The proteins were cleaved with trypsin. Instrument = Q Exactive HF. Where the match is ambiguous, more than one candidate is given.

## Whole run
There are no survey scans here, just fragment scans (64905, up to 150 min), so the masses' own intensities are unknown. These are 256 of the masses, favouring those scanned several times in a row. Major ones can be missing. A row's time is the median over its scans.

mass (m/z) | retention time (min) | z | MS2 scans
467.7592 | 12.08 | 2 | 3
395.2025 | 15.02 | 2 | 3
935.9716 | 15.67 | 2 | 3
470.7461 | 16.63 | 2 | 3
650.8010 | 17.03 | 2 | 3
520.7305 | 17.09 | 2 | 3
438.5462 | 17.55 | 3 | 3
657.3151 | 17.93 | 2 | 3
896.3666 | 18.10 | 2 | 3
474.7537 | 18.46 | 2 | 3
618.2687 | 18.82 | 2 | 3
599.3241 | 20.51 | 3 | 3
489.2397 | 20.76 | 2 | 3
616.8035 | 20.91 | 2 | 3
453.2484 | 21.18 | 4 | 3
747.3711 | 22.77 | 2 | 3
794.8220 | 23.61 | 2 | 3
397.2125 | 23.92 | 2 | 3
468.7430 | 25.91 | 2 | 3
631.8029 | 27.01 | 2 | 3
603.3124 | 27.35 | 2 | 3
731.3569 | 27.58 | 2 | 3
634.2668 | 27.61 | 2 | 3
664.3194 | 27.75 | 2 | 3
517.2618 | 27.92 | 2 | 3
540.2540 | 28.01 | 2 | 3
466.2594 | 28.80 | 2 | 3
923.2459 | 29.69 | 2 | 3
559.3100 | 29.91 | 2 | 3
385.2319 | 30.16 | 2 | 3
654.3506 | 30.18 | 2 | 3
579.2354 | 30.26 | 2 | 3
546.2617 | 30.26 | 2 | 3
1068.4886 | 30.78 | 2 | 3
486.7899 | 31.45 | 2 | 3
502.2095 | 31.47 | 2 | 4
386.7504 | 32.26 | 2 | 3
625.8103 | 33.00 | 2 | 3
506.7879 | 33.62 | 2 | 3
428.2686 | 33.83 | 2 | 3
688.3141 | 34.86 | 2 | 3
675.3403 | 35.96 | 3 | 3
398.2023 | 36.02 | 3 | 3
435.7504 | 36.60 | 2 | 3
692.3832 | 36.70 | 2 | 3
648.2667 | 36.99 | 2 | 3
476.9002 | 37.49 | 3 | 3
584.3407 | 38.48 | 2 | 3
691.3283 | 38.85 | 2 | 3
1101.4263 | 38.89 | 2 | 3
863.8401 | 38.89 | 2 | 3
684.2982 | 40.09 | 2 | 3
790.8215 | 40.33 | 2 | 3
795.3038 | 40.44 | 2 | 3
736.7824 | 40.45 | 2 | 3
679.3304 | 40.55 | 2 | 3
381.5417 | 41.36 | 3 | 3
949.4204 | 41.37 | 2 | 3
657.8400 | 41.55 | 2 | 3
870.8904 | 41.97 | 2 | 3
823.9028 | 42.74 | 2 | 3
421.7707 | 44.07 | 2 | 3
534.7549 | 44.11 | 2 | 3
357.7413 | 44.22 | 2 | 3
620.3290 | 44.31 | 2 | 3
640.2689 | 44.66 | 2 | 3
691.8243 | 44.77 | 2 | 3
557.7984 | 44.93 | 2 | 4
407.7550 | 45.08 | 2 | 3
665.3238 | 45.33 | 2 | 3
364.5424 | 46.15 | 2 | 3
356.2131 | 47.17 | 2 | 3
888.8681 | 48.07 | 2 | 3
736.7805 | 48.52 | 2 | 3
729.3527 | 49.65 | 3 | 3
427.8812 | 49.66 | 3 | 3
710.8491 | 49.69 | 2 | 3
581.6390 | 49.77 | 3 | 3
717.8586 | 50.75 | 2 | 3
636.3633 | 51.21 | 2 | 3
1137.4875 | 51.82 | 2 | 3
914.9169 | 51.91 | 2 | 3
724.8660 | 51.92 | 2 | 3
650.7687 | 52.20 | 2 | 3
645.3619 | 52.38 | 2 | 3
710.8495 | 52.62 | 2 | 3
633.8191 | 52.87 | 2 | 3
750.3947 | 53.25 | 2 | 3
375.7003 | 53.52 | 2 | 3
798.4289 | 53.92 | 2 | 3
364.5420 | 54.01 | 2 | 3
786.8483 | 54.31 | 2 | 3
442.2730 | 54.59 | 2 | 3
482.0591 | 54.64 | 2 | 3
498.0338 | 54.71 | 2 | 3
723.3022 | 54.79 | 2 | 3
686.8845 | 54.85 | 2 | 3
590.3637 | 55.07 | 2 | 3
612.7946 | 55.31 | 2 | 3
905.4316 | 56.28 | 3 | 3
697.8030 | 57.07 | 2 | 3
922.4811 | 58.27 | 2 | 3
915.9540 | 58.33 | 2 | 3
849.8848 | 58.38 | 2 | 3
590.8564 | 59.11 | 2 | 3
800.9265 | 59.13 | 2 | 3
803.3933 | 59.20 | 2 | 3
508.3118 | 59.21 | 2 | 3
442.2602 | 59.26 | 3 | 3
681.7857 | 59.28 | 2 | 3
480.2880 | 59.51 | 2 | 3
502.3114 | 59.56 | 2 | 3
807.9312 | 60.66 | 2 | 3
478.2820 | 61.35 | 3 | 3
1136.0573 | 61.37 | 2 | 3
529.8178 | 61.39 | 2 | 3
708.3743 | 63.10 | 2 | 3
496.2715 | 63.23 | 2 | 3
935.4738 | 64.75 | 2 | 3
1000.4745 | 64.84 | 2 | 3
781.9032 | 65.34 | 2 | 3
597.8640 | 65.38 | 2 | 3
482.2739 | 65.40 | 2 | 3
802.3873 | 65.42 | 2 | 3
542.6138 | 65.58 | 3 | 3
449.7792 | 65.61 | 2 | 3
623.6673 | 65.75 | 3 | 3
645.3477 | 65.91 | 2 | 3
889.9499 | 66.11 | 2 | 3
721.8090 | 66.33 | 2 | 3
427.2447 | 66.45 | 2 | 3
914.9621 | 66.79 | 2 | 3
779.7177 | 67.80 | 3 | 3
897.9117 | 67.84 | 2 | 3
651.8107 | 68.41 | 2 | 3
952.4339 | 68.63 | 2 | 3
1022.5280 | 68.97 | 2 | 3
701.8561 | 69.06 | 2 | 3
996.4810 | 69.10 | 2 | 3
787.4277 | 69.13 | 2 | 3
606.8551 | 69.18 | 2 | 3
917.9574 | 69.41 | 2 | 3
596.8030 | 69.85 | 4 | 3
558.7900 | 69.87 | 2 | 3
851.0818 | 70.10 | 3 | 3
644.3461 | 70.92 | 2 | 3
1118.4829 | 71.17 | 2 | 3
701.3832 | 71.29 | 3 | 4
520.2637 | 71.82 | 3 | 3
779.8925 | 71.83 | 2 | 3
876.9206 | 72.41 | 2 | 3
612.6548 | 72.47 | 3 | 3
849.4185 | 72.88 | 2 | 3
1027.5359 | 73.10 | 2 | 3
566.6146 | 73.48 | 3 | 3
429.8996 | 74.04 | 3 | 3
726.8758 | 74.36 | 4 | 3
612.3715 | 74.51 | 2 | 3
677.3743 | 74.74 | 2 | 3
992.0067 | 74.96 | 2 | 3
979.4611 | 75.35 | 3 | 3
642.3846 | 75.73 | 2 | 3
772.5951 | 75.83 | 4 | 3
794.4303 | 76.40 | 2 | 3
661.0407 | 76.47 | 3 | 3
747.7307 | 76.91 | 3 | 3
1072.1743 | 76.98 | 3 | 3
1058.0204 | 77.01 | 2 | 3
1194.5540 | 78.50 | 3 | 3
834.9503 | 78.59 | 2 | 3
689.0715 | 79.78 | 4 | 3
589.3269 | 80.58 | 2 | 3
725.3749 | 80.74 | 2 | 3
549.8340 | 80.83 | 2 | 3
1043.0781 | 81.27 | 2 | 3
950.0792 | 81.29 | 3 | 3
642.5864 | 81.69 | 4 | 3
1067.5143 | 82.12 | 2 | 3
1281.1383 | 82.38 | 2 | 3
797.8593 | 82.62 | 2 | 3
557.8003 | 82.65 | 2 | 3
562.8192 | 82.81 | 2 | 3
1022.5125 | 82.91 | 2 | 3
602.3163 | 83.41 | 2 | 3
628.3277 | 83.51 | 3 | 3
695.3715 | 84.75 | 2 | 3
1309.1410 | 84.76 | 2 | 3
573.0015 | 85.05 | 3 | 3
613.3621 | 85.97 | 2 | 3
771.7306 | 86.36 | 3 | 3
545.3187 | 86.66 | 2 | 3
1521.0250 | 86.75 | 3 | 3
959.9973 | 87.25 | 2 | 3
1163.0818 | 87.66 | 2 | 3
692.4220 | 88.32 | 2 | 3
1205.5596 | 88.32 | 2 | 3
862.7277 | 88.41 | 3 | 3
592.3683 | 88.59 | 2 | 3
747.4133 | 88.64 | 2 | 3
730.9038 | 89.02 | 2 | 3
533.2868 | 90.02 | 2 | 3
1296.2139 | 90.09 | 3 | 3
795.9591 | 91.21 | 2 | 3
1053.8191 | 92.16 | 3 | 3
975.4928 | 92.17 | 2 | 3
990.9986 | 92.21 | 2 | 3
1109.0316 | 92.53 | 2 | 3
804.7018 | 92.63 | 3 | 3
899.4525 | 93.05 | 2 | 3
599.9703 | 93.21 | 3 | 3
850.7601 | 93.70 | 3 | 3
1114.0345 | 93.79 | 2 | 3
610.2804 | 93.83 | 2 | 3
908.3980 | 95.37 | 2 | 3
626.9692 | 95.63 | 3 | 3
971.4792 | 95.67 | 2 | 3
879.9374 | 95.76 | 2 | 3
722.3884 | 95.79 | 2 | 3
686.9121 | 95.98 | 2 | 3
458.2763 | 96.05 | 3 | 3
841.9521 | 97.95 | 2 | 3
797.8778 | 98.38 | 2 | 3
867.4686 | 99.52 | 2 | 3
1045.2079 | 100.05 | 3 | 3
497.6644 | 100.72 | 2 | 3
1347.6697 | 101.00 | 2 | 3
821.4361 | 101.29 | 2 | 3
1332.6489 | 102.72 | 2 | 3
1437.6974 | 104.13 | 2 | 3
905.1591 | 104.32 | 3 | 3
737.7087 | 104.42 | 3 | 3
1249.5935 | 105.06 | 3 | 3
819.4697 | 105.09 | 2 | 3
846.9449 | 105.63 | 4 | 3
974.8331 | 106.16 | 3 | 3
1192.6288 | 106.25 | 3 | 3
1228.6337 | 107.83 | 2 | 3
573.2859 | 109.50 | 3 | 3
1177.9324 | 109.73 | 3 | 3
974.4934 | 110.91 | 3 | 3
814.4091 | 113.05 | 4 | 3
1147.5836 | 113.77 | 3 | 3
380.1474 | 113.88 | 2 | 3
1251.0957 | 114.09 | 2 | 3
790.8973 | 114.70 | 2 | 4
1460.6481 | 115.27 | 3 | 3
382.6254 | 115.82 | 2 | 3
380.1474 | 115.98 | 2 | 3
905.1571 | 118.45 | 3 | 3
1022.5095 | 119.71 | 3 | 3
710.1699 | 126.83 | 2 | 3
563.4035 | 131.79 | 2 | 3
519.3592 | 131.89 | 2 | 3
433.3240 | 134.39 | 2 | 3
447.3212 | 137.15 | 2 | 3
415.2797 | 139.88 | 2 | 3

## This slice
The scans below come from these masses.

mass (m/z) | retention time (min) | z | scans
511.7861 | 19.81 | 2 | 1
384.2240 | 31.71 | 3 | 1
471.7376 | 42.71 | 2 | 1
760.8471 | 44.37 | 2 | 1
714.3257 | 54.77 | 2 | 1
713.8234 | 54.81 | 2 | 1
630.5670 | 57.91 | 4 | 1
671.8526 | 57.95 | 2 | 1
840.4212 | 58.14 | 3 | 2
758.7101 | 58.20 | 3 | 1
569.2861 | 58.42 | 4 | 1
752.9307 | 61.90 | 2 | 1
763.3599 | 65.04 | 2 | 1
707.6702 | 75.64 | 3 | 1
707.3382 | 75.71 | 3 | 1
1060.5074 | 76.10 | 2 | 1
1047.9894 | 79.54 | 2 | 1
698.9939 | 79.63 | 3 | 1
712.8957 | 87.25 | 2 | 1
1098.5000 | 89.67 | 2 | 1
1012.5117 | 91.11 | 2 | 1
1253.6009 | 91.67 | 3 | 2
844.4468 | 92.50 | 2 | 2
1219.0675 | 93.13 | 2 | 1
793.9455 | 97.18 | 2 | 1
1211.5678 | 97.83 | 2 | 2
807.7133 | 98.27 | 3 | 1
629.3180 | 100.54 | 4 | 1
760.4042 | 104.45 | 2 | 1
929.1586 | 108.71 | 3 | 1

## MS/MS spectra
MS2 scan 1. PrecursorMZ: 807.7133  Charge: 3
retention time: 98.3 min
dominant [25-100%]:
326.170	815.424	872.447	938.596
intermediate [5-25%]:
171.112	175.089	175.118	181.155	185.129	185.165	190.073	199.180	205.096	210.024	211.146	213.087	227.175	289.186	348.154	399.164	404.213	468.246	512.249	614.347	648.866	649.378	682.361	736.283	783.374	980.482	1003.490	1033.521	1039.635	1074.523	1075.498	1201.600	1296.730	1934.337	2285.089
Labelled peaks: 175.089 -> a2+ | 289.186 -> y3+ | 326.170 -> internal PID | 399.164 -> internal PDW | 404.213 -> y4+ | 468.246 -> internal PIDAA | 512.249 -> internal PDWI | 614.347 -> y6+ | 815.424 -> y9+ | 872.447 -> y10+ | 980.482 -> y19++ | 1003.490 -> y11+ | 1074.523 -> y12+
First choice: AMEEFQPDWIVAMGGGSPIDAAK via the M+1 peak (confidence 0.90)

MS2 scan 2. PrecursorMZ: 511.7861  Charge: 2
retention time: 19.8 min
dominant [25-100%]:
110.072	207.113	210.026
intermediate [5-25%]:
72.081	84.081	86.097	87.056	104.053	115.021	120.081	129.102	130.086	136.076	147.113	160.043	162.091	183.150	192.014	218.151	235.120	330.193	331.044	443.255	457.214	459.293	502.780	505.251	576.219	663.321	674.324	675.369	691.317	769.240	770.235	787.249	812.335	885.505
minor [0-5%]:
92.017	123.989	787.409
Labelled peaks: 84.081 -> imm(K-NH3) | 86.097 -> imm(L/I) | 110.072 -> imm(H) | 129.102 -> y1-H2O+ | 130.086 -> y1-NH3+ | 147.113 -> y1+ | 218.151 -> y2+ | 235.120 -> b2+ | 330.193 -> b3-H2O+ | 443.255 -> y9++ | 459.293 -> y5+ | 502.780 -> prec-H2O++ | 674.324 -> b7-H2O+ | 675.369 -> y7+ | 787.409 -> b8-H2O+ | 885.505 -> y9+
First choice: HPLTDAGIAK (confidence 0.99)

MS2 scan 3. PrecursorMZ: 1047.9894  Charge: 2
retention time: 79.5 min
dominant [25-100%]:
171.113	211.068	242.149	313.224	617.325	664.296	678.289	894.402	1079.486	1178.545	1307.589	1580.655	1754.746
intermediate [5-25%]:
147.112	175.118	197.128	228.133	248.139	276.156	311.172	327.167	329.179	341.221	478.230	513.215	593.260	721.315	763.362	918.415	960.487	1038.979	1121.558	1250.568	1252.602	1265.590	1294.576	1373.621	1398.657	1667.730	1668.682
Labelled peaks: 147.112 -> y1+ | 171.113 -> b2+ | 242.149 -> b3+ | 276.156 -> y2+ | 313.224 -> a4+ | 329.179 -> internal AAVS | 341.221 -> b4+ | 478.230 -> y4+ | 593.260 -> y5+ | 664.296 -> y6+ | 763.362 -> y7+ | 894.402 -> y8+ | 918.415 -> y18-H2O++ | 1038.979 -> prec-H2O++ | 1079.486 -> y10+ | 1178.545 -> y11+ | 1307.589 -> y12+ | 1667.730 -> y16+ | 1754.746 -> y17+
First choice: VAAVSSGSEEVGQMVADAMEK (confidence 0.99)

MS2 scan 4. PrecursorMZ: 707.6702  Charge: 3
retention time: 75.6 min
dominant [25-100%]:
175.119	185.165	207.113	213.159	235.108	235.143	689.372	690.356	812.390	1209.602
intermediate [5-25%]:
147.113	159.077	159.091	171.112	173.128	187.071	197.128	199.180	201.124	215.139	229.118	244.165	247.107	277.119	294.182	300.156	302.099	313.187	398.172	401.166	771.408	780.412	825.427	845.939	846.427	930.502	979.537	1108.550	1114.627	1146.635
Labelled peaks: 147.113 -> y1+ | 207.113 -> a2+ | 235.108 -> b2+ | 294.182 -> y2+ | 302.099 -> internal GED | 398.172 -> b3+ | 401.166 -> internal VGED | 812.390 -> y14++ | 1108.550 -> y9+ | 1209.602 -> y10+
First choice: SFYVGEDITEEDIKAEFK via the M+1 peak (confidence 0.90)

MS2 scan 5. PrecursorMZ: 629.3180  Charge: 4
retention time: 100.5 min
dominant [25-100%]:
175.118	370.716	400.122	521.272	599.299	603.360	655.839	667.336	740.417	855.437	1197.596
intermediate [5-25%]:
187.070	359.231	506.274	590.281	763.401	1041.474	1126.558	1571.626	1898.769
Labelled peaks: 175.118 -> y1+ | 187.070 -> b2+ | 359.231 -> y3+ | 370.716 -> y6++ | 506.274 -> y9++ | 599.299 -> y11++ | 603.360 -> y5+ | 655.839 -> y12++ | 667.336 -> b6-H2O+ | 740.417 -> y6+ | 855.437 -> y7+ | 1126.558 -> y10+ | 1197.596 -> y11+
First choice: EGIKEQLDQYLADGVDHMLALR (confidence 0.90)

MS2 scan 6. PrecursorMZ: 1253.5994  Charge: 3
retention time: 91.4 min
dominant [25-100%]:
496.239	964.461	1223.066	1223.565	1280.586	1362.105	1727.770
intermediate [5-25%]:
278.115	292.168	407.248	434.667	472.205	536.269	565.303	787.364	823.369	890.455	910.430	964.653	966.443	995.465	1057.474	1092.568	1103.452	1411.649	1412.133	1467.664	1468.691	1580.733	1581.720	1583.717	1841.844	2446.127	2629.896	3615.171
Labelled peaks: 496.239 -> y4+ | 823.369 -> b8+ | 964.461 -> y8+ | 1092.568 -> y9+ | 1223.066 -> y20++ | 1223.565 -> y20++ isotope | 1280.586 -> y21++ | 1362.105 -> y22++ | 1411.649 -> y23++ | 1580.733 -> y13+ | 1727.770 -> y14+
First choice: YGITGTTEIVYN[Deamidated]PSYEQLFEEETKPELEGYEK via the M+1 peak (confidence 0.45) / YGITGTTEIVYNPSYEQ[Deamidated]LFEEETKPELEGYEK via the M+1 peak (confidence 0.40)

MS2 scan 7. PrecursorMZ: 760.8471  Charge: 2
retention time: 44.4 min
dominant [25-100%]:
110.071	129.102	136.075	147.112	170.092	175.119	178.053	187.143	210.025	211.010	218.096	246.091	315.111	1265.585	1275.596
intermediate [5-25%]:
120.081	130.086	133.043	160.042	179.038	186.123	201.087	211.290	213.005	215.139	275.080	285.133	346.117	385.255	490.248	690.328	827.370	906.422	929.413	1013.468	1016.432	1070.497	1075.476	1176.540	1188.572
Labelled peaks: 129.102 -> y1-H2O+ | 130.086 -> y1-NH3+ | 147.112 -> y1+ | 218.096 -> a2+ | 246.091 -> b2+ | 315.111 -> b3-H2O+ | 490.248 -> y4+ | 690.328 -> y6+ | 929.413 -> y8-NH3+ | 1075.476 -> y9+ | 1188.572 -> y10+ | 1275.596 -> y11+
First choice: NMSIEQQAEEVDK (confidence 0.99)

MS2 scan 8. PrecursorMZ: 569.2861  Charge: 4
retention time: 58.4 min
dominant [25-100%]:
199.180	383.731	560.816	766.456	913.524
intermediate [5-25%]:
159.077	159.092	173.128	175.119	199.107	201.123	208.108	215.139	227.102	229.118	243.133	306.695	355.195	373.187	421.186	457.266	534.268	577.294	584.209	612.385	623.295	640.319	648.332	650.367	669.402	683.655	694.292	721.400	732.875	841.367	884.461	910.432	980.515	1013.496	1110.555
Labelled peaks: 175.119 -> y1+ | 199.180 -> a2+ | 355.195 -> internal PEK | 650.367 -> y5+ | 721.400 -> y6+ | 732.875 -> y12++ | 884.461 -> y7+ | 1013.496 -> y8+ | 1110.555 -> y9+
First choice: LIDAMEHPEKPEYANFTIR (confidence 0.90)
Further peaks fit a co-eluting peptide: QPFPGPGLGIR/2 at m/z 569.82, with 373.187 -> b3+ | 612.385 -> y6+ | 669.402 -> y7+ | 766.456 -> y8+ | 913.524 -> y9+

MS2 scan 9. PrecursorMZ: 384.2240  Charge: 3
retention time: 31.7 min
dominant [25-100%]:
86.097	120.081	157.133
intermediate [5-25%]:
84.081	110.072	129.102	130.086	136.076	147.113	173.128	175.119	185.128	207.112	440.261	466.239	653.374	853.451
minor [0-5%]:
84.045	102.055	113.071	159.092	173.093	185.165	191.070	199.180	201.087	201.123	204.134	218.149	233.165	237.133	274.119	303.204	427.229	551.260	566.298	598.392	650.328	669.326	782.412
Labelled peaks: 84.045 -> imm(E-H2O) | 84.081 -> imm(K-NH3) | 86.097 -> imm(L/I) | 102.055 -> imm(E) | 110.072 -> imm(H) | 129.102 -> y1-H2O+ | 130.086 -> y1-NH3+ | 147.113 -> y1+ | 157.133 -> a2+ | 173.093 -> internal AE-CO | 185.128 -> b2+ | 201.087 -> internal AE | 204.134 -> y2+ | 237.133 -> internal VH | 303.204 -> y3+ | 427.229 -> y8++ | 440.261 -> y4+ | 653.374 -> y6+ | 782.412 -> y7+ | 853.451 -> y8+
First choice: AIIAENVHVGK (confidence 0.99)

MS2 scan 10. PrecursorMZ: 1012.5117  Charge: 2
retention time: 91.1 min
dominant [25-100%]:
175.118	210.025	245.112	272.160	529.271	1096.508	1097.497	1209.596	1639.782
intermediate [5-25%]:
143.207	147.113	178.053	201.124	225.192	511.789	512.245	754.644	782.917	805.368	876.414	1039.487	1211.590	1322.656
Labelled peaks: 175.118 -> y1+ | 272.160 -> b3+ | 512.245 -> y4-NH3+ | 529.271 -> y4+ | 805.368 -> y6+ | 876.414 -> y7+ | 1039.487 -> y8+ | 1096.508 -> y9+ | 1209.596 -> y10+ | 1322.656 -> y11+
First choice: TGIINSDILGYAFEPEQR via the M+1 peak (confidence 0.95)

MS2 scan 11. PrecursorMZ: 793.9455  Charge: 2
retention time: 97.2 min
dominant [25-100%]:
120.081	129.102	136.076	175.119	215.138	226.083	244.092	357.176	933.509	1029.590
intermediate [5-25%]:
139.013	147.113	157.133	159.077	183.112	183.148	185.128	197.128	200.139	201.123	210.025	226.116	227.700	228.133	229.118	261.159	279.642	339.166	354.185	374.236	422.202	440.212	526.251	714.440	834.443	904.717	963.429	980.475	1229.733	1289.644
Labelled peaks: 129.102 -> y1-H2O+ | 147.113 -> y1+ | 226.083 -> b2-H2O+ | 244.092 -> b2+ | 261.159 -> y2+ | 339.166 -> b3-H2O+ | 357.176 -> b3+ | 374.236 -> y3+ | 440.212 -> b4-H2O+ | 714.440 -> y6+ | 1029.590 -> y9+ | 1229.733 -> y11+
First choice: ENLTVSEVLNILNK via the M+1 peak (confidence 0.99)

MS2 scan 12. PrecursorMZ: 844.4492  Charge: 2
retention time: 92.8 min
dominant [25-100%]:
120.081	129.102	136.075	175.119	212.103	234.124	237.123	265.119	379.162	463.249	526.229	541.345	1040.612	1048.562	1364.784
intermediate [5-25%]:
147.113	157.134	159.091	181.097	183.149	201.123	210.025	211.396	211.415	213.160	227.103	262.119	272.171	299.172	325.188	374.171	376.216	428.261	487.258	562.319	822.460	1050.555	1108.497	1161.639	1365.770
Labelled peaks: 120.081 -> imm(F) | 129.102 -> y1-H2O+ | 136.075 -> imm(Y) | 147.113 -> y1+ | 213.160 -> internal LV | 227.103 -> internal PE | 234.124 -> internal NF-CO | 237.123 -> a2+ | 262.119 -> internal NF | 265.119 -> b2+ | 374.171 -> internal PEF | 376.216 -> y3+ | 379.162 -> b3+ | 463.249 -> y4+ | 526.229 -> b4+ | 562.319 -> y5+ | 822.460 -> y7+ | 1048.562 -> y9+ | 1161.639 -> y10+
First choice: TYNFLPEFLVSTQK via the M+1 peak (confidence 0.90)

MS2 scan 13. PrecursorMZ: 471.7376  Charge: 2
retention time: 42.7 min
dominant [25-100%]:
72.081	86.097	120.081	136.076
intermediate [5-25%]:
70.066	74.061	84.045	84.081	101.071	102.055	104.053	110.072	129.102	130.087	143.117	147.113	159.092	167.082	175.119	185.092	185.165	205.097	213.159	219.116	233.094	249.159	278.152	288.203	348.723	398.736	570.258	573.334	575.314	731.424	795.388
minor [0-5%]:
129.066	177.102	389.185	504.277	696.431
Labelled peaks: 74.061 -> imm(T) | 86.097 -> imm(L/I) | 120.081 -> imm(F) | 136.076 -> imm(Y) | 175.119 -> y1+ | 177.102 -> a2+ | 205.097 -> b2+ | 288.203 -> y2+ | 504.277 -> y4+ | 575.314 -> y5+
First choice: FGYATDLR (confidence 0.90)

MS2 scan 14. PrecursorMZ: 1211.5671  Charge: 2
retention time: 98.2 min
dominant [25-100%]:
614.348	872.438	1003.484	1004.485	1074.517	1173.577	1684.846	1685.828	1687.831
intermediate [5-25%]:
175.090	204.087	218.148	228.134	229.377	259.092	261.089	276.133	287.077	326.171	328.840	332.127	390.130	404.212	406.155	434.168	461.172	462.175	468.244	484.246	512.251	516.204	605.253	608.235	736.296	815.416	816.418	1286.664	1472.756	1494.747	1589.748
Labelled peaks: 175.090 -> a2+ | 218.148 -> y2+ | 259.092 -> internal EE | 261.089 -> internal ME | 276.133 -> internal FQ | 326.171 -> internal PID | 332.127 -> b3+ | 390.130 -> internal MEE | 404.212 -> y4+ | 461.172 -> b4+ | 468.244 -> internal PIDAA | 512.251 -> internal PDWI | 608.235 -> b5+ | 614.348 -> y6+ | 736.296 -> b6+ | 815.416 -> y9+ | 816.418 -> y9+ isotope | 872.438 -> y10+ | 1003.484 -> y11+ | 1004.485 -> y11+ isotope | 1074.517 -> y12+ | 1173.577 -> y13+ | 1286.664 -> y14+ | 1472.756 -> y15+ | 1684.846 -> y17+
First choice: AMEEFQPDWIVAMGGGSPIDAAK via the M+2 peak (confidence 0.99)

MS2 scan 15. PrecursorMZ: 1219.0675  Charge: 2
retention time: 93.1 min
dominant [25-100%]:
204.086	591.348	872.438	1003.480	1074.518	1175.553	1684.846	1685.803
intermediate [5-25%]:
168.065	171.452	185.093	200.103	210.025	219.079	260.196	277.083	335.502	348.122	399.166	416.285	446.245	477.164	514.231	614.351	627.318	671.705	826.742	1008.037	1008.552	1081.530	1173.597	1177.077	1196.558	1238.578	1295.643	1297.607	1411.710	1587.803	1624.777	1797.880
Labelled peaks: 219.079 -> b2+ | 348.122 -> b3+ | 399.166 -> internal PDW | 477.164 -> b4+ | 614.351 -> y6+ | 872.438 -> y10+ | 1003.480 -> y11+ | 1074.518 -> y12+ | 1173.597 -> y13+ | 1587.803 -> y16+ | 1684.846 -> y17+
First choice: AM[Oxidation]EEFQPDWIVAMGGGSPIDAAK via the M+1 peak (confidence 0.90)

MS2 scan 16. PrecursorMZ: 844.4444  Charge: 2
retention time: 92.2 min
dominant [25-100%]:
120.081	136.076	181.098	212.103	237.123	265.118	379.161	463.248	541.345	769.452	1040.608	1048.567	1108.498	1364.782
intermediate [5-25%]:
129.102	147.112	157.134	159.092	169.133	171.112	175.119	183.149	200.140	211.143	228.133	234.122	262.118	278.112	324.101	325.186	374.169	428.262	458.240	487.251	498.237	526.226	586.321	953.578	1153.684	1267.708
Labelled peaks: 136.076 -> imm(Y) | 175.119 -> y1+ | 324.101 -> b2+ | 325.186 -> internal PNI | 428.262 -> y4+ | 541.345 -> y5+ | 769.452 -> y7+ | 953.578 -> y9+ | 1040.608 -> y10+ | 1153.684 -> y11+ | 1364.782 -> y13+
First choice: YC[Carbamidomethyl]PNISAILDLPGVR (confidence 0.99)

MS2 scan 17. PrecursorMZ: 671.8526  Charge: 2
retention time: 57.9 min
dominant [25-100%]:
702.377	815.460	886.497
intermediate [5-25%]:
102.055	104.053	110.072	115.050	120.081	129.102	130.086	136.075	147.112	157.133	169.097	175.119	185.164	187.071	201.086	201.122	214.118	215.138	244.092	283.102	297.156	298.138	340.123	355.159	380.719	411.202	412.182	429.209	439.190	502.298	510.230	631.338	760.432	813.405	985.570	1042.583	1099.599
Labelled peaks: 102.055 -> imm(E) | 115.050 -> b2+ | 175.119 -> y1+ | 187.071 -> internal GE | 201.086 -> internal AE | 214.118 -> internal GGV | 244.092 -> b3+ | 283.102 -> b4-H2O+ | 340.123 -> b5-H2O+ | 439.190 -> b6-H2O+ | 502.298 -> y4+ | 510.230 -> b7-H2O+ | 631.338 -> y5+ | 702.377 -> y6+ | 815.460 -> y7+ | 886.497 -> y8+ | 985.570 -> y9+ | 1042.583 -> y10+ | 1099.599 -> y11+
First choice: GGEGGVALAEEVVR (confidence 0.99)

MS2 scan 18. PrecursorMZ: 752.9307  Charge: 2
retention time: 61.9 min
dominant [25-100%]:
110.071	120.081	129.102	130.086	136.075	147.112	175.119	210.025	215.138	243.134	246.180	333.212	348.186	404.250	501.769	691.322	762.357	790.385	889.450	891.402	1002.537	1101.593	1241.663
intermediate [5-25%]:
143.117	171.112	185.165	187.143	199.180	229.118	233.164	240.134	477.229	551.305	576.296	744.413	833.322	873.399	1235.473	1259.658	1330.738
Labelled peaks: 129.102 -> y1-H2O+ | 130.086 -> y1-NH3+ | 136.075 -> imm(Y) | 143.117 -> internal IG-CO | 147.112 -> y1+ | 171.112 -> internal IG | 246.180 -> y2+ | 333.212 -> y3+ | 404.250 -> y4+ | 501.769 -> b9++ | 551.305 -> b10++ | 744.413 -> prec-NH3++ | 790.385 -> b7+ | 889.450 -> b8+ | 1002.537 -> b9+ | 1101.593 -> b10+ | 1241.663 -> b12-H2O+ | 1259.658 -> b12+ | 1330.738 -> y13-H2O+
First choice: RYANIGDVIVASVK (confidence 0.99)
Further peaks fit a co-eluting peptide: YDTMHGQFDGTIEADVENSK/3 at m/z 752.99, with 348.186 -> y3+ | 477.229 -> y4+ | 576.296 -> y5+ | 691.322 -> y6+ | 762.357 -> y7+ | 833.322 -> b7+ | 891.402 -> y8+

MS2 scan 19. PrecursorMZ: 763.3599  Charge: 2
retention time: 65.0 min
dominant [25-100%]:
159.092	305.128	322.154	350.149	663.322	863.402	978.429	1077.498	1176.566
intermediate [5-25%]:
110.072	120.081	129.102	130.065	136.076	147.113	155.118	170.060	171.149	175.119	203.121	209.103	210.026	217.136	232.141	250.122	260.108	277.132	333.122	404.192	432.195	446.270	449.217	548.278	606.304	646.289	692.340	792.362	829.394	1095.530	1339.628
Labelled peaks: 136.076 -> imm(Y) | 159.092 -> imm(W) | 175.119 -> y1+ | 232.141 -> y2+ | 322.154 -> a2+ | 350.149 -> b2+ | 446.270 -> y4+ | 449.217 -> b3+ | 548.278 -> b4+ | 606.304 -> y5+ | 646.289 -> y6-NH3+ | 663.322 -> b5+ | 792.362 -> y7+ | 863.402 -> b7+ | 978.429 -> y9+ | 1077.498 -> y10+ | 1176.566 -> y11+ | 1339.628 -> y12+
First choice: WYVVDAEGC[Carbamidomethyl]TLGR (confidence 0.99)

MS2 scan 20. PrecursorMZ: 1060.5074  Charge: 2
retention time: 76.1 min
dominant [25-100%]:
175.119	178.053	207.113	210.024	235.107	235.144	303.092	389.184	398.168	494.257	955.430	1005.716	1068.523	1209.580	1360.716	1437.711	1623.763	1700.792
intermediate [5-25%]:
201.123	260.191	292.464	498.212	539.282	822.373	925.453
Labelled peaks: 207.113 -> a2+ | 235.107 -> b2+ | 398.168 -> b3+ | 494.257 -> y4+ | 1209.580 -> y10+ | 1437.711 -> y12+ | 1623.763 -> y14+
First choice: SFYVGEDITEEDIKAEFK (confidence 0.90)

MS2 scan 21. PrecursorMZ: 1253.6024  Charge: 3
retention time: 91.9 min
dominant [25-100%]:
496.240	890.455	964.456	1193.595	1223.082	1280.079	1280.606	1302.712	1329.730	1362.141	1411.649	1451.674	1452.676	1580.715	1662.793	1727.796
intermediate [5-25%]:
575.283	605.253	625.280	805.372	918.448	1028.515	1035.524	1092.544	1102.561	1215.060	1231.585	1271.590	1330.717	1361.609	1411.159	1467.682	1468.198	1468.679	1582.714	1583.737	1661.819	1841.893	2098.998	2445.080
Labelled peaks: 496.240 -> y4+ | 575.283 -> b6-H2O+ | 605.253 -> internal PSYEQ | 625.280 -> y5+ | 805.372 -> b8-H2O+ | 918.448 -> b9-H2O+ | 964.456 -> y8+ | 1035.524 -> b10+ | 1092.544 -> y9+ | 1193.595 -> y10+ | 1280.079 -> y21++ | 1361.609 -> y22++ | 1411.159 -> y23++ | 1411.649 -> y23++ isotope | 1451.674 -> y12+ | 1452.676 -> y12+ isotope | 1467.682 -> y24++ | 1580.715 -> y13+ | 1582.714 -> y26++ | 1727.796 -> y14+ | 2445.080 -> y20+
First choice: YGITGTTEIVYNPSYEQLFEEETKPELEGYEK via the M+2 peak (confidence 0.90)

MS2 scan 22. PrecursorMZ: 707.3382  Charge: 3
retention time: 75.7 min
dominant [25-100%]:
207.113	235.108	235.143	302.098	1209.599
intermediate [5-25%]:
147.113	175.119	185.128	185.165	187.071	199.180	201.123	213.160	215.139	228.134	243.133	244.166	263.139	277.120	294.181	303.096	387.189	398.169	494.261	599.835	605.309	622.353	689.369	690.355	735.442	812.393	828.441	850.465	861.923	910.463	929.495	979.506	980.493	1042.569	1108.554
The same neutral mass as scan 20, in a different charge state and at about the same time. Recurring here: that scan's b2+, b3+, y4+ and y10+.
Labelled peaks: 147.113 -> y1+ | 187.071 -> internal GE | 207.113 -> a2+ | 215.139 -> internal IT | 235.108 -> b2+ | 235.143 -> internal YV-CO | 263.139 -> internal YV | 277.120 -> internal EF | 294.181 -> y2+ | 302.098 -> internal GED | 398.169 -> b3+ | 494.261 -> y4+ | 605.309 -> y10++ | 622.353 -> y5+ | 735.442 -> y6+ | 812.393 -> y14++ | 850.465 -> y7+ | 861.923 -> y15++ | 979.506 -> y8+ | 1108.554 -> y9+ | 1209.599 -> y10+
First choice: SFYVGEDITEEDIKAEFK (confidence 0.99)

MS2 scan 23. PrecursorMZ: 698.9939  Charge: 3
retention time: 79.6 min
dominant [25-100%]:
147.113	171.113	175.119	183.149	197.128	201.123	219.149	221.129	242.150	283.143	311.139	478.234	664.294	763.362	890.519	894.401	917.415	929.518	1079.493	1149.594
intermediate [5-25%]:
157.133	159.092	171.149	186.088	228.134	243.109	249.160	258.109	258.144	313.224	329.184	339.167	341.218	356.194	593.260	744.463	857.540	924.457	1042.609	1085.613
Same neutral mass as scan 3, in a different charge state and at about the same time. Shared peaks include scan 3's b4+, y1+, y4+, y5+, y6+, y7+, y8+ and y10+.
Labelled peaks: 147.113 -> y1+ | 171.113 -> b2+ | 186.088 -> internal GQ | 242.150 -> b3+ | 258.109 -> internal ADA | 258.144 -> y2-H2O+ | 313.224 -> a4+ | 329.184 -> internal AAVS | 341.218 -> b4+ | 478.234 -> y4+ | 593.260 -> y5+ | 664.294 -> y6+ | 763.362 -> y7+ | 894.401 -> y8+ | 917.415 -> b10+ | 1079.493 -> y10+
First choice: VAAVSSGSEEVGQMVADAMEK (confidence 0.99)

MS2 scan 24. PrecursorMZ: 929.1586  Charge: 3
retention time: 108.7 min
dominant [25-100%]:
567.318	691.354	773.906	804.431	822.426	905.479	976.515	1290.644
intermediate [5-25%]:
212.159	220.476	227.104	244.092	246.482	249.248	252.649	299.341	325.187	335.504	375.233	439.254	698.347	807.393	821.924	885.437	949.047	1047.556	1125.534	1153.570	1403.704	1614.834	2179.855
Labelled peaks: 244.092 -> internal DQ | 325.187 -> b4-H2O+ | 375.233 -> y3+ | 439.254 -> internal PILD | 691.354 -> y6+ | 804.431 -> y7+ | 905.479 -> y8+ | 976.515 -> y9+ | 1047.556 -> y10+ | 1153.570 -> b12-H2O+ | 1290.644 -> y12+ | 1403.704 -> y13+
First choice: AGITMPVDVGVMPILDQAATINMALSR via the M+1 peak (confidence 0.90)

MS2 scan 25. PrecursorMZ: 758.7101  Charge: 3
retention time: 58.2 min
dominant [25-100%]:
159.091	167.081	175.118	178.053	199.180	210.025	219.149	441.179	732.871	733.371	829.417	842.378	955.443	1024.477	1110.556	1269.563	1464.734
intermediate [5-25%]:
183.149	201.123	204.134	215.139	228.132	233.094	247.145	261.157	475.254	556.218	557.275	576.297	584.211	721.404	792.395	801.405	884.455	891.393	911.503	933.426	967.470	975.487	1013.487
Same neutral mass as scan 8, at another charge and at about the same time. The peaks in common include scan 8's y1+, y6+, y7+, y8+, y9+ and y12++.
Labelled peaks: 175.118 -> y1+ | 199.180 -> a2+ | 721.404 -> y6+ | 732.871 -> y12++ | 733.371 -> y12++ isotope | 792.395 -> y13-H2O++ | 801.405 -> y13++ | 884.455 -> y7+ | 1013.487 -> y8+ | 1024.477 -> y17++ | 1110.556 -> y9+ | 1464.734 -> y12+
First choice: LIDAMEHPEKPEYANFTIR (confidence 0.90)

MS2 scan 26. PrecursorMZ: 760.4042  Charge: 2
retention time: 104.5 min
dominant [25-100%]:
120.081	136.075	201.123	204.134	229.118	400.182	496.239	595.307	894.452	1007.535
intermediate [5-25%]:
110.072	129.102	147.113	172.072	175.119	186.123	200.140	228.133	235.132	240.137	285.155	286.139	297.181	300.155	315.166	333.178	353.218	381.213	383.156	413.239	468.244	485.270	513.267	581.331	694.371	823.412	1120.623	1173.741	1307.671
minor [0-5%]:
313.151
Labelled peaks: 129.102 -> y1-H2O+ | 136.075 -> imm(Y) | 147.113 -> y1+ | 172.072 -> internal GN | 186.123 -> y2-H2O+ | 200.140 -> internal NL-CO | 201.123 -> a2+ | 204.134 -> y2+ | 228.133 -> internal NL | 229.118 -> b2+ | 285.155 -> internal LGN | 286.139 -> b3+ | 300.155 -> internal AEV | 315.166 -> y3-H2O+ | 333.178 -> y3+ | 383.156 -> b4-NH3+ | 400.182 -> b4+ | 413.239 -> internal LAEV | 485.270 -> a5+ | 496.239 -> y4+ | 513.267 -> b5+ | 595.307 -> y5+ | 694.371 -> y6+ | 823.412 -> y7+ | 894.452 -> y8+ | 1007.535 -> y9+ | 1120.623 -> y10+
First choice: DLGNLLAEVVYEGK (confidence 0.99)

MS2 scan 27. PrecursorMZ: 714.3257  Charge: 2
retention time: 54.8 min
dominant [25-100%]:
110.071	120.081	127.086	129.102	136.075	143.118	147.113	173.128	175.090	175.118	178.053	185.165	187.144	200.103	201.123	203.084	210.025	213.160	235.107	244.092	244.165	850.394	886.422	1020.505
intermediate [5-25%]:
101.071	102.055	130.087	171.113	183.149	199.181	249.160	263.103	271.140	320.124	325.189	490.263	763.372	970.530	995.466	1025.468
Labelled peaks: 101.071 -> imm(Q) | 120.081 -> imm(F) | 129.102 -> y1-H2O+ | 130.087 -> y1-NH3+ | 147.113 -> y1+ | 175.090 -> a2+ | 201.123 -> y2-NH3+ | 203.084 -> b2+ | 490.263 -> y5+ | 763.372 -> y7+ | 1025.468 -> y9+
First choice: AMAQDFSWANSAK via the M+1 peak (confidence 0.90)

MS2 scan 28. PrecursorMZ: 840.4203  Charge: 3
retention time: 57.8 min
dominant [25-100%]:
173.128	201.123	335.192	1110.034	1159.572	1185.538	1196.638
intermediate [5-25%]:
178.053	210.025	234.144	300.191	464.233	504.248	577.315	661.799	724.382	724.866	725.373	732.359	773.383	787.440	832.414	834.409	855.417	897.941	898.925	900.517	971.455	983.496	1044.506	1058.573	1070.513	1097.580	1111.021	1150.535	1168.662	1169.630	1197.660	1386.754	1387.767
Labelled peaks: 173.128 -> a2+ | 201.123 -> b2+ | 234.144 -> y2+ | 300.191 -> b3+ | 335.192 -> y3+ | 464.233 -> y4+ | 577.315 -> y5+ | 661.799 -> y11++ | 724.382 -> y6+ | 724.866 -> b13++ | 725.373 -> b13++ isotope | 773.383 -> y20+++ | 832.414 -> b15++ | 834.409 -> prec-NH3+++ | 855.417 -> y7+ | 897.941 -> b16++ | 971.455 -> b17++ | 983.496 -> y8+ | 1044.506 -> y18++ | 1070.513 -> y9+ | 1097.580 -> b10+ | 1110.034 -> y19++ | 1159.572 -> y20++ | 1185.538 -> y10+ | 1196.638 -> b11+
First choice: TVVMGIRPENVHDSQMFIETSK via the M+1 peak (confidence 0.99)

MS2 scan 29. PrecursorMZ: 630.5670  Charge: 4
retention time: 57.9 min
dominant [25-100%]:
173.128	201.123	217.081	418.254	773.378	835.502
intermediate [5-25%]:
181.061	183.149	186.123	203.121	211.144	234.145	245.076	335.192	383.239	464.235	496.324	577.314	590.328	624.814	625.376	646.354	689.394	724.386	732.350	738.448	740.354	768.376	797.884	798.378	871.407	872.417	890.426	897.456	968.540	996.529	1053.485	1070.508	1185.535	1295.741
Labelled peaks: 173.128 -> a2+ | 201.123 -> b2+ | 234.145 -> y2+ | 335.192 -> y3+ | 464.235 -> y4+ | 577.314 -> y5+ | 724.386 -> y6+ | 740.354 -> y19+++ | 768.376 -> b14++ | 773.378 -> y20+++ | 872.417 -> y15-H2O++ | 1053.485 -> y9-NH3+ | 1070.508 -> y9+ | 1185.535 -> y10+
First choice: TVVMGIRPENVHDSQMFIETSK via the M+1 peak (confidence 0.90)

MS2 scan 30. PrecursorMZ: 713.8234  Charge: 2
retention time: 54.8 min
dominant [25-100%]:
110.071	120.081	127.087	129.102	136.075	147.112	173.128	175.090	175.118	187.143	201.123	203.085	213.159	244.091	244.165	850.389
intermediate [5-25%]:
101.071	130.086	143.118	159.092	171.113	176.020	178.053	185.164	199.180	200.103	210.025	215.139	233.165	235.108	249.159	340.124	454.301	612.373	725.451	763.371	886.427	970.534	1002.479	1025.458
Labelled peaks: 101.071 -> imm(Q) | 120.081 -> imm(F) | 129.102 -> y1-H2O+ | 130.086 -> y1-NH3+ | 147.112 -> y1+ | 159.092 -> imm(W) | 175.090 -> a2+ | 201.123 -> y2-NH3+ | 203.085 -> b2+ | 763.371 -> y7+ | 1025.458 -> y9+
First choice: AMAQDFSWANSAK (confidence 0.90)

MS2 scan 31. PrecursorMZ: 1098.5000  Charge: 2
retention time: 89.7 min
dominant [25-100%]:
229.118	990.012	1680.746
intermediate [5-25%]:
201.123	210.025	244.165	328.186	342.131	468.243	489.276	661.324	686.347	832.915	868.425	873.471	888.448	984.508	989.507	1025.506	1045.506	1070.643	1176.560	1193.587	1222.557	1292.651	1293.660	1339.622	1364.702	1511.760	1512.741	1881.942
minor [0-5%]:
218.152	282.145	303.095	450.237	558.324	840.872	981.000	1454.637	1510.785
Labelled peaks: 201.123 -> a2+ | 229.118 -> b2+ | 328.186 -> b3+ | 489.276 -> y4+ | 661.324 -> y6+ | 840.872 -> y15++ | 873.471 -> y8+ | 1045.506 -> y10+ | 1176.560 -> y11+ | 1339.622 -> y12+ | 1454.637 -> y13+ | 1680.746 -> y15+
First choice: VEVSTPEDYMGDVIGDINSR (confidence 0.90)

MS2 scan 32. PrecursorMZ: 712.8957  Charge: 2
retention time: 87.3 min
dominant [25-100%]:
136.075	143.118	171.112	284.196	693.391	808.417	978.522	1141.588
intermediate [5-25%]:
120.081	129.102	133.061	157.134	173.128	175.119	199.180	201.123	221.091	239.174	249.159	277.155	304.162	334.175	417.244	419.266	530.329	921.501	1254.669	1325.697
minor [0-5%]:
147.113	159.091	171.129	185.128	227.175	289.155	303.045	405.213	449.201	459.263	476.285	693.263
Labelled peaks: 136.075 -> imm(Y) | 143.118 -> a2+ | 157.134 -> internal AL-CO | 171.112 -> b2+ | 175.119 -> y1+ | 185.128 -> internal AL | 199.180 -> internal LI-CO | 221.091 -> internal YG | 227.175 -> internal LI | 249.159 -> internal LY-CO | 277.155 -> internal LY | 284.196 -> b3+ | 304.162 -> y2+ | 334.175 -> internal LYG | 405.213 -> internal ALYG | 417.244 -> y3+ | 449.201 -> internal YGID | 530.329 -> y4+ | 693.391 -> y5+ | 808.417 -> y6+ | 921.501 -> y7+ | 978.522 -> y8+ | 1141.588 -> y9+ | 1254.669 -> y10+ | 1325.697 -> y11+
First choice: VALYGIDYLIER (confidence 0.99)

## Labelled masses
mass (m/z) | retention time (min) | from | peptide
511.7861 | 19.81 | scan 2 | HPLTDAGIAK
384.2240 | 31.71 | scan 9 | AIIAENVHVGK
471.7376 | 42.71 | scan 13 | FGYATDLR
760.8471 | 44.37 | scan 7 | NMSIEQQAEEVDK
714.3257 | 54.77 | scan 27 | AMAQDFSWANSAK via the M+1 peak
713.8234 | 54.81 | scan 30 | AMAQDFSWANSAK
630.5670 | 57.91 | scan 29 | TVVMGIRPENVHDSQMFIETSK via the M+1 peak
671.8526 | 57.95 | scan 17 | GGEGGVALAEEVVR
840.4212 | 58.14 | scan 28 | TVVMGIRPENVHDSQMFIETSK via the M+1 peak
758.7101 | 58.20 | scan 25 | LIDAMEHPEKPEYANFTIR
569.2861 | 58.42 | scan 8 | LIDAMEHPEKPEYANFTIR
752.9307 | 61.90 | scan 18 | RYANIGDVIVASVK
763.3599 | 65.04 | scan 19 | WYVVDAEGC[Carbamidomethyl]TLGR
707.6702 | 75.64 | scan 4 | SFYVGEDITEEDIKAEFK via the M+1 peak
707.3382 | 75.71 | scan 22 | SFYVGEDITEEDIKAEFK
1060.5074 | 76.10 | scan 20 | SFYVGEDITEEDIKAEFK
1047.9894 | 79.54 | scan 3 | VAAVSSGSEEVGQMVADAMEK
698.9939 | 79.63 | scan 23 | VAAVSSGSEEVGQMVADAMEK
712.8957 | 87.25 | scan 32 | VALYGIDYLIER
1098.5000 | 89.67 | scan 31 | VEVSTPEDYMGDVIGDINSR
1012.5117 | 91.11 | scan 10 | TGIINSDILGYAFEPEQR via the M+1 peak
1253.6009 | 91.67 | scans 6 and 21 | YGITGTTEIVYNPSYEQLFEEETKPELEGYEK via the M+2 peak
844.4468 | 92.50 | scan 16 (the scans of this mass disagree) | YC[Carbamidomethyl]PNISAILDLPGVR
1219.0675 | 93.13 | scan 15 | AM[Oxidation]EEFQPDWIVAMGGGSPIDAAK via the M+1 peak
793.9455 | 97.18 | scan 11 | ENLTVSEVLNILNK via the M+1 peak
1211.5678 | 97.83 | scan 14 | AMEEFQPDWIVAMGGGSPIDAAK via the M+2 peak
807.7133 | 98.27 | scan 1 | AMEEFQPDWIVAMGGGSPIDAAK via the M+1 peak
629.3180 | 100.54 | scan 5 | EGIKEQLDQYLADGVDHMLALR
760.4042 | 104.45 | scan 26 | DLGNLLAEVVYEGK
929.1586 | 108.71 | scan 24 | AGITMPVDVGVMPILDQAATINMALSR via the M+1 peak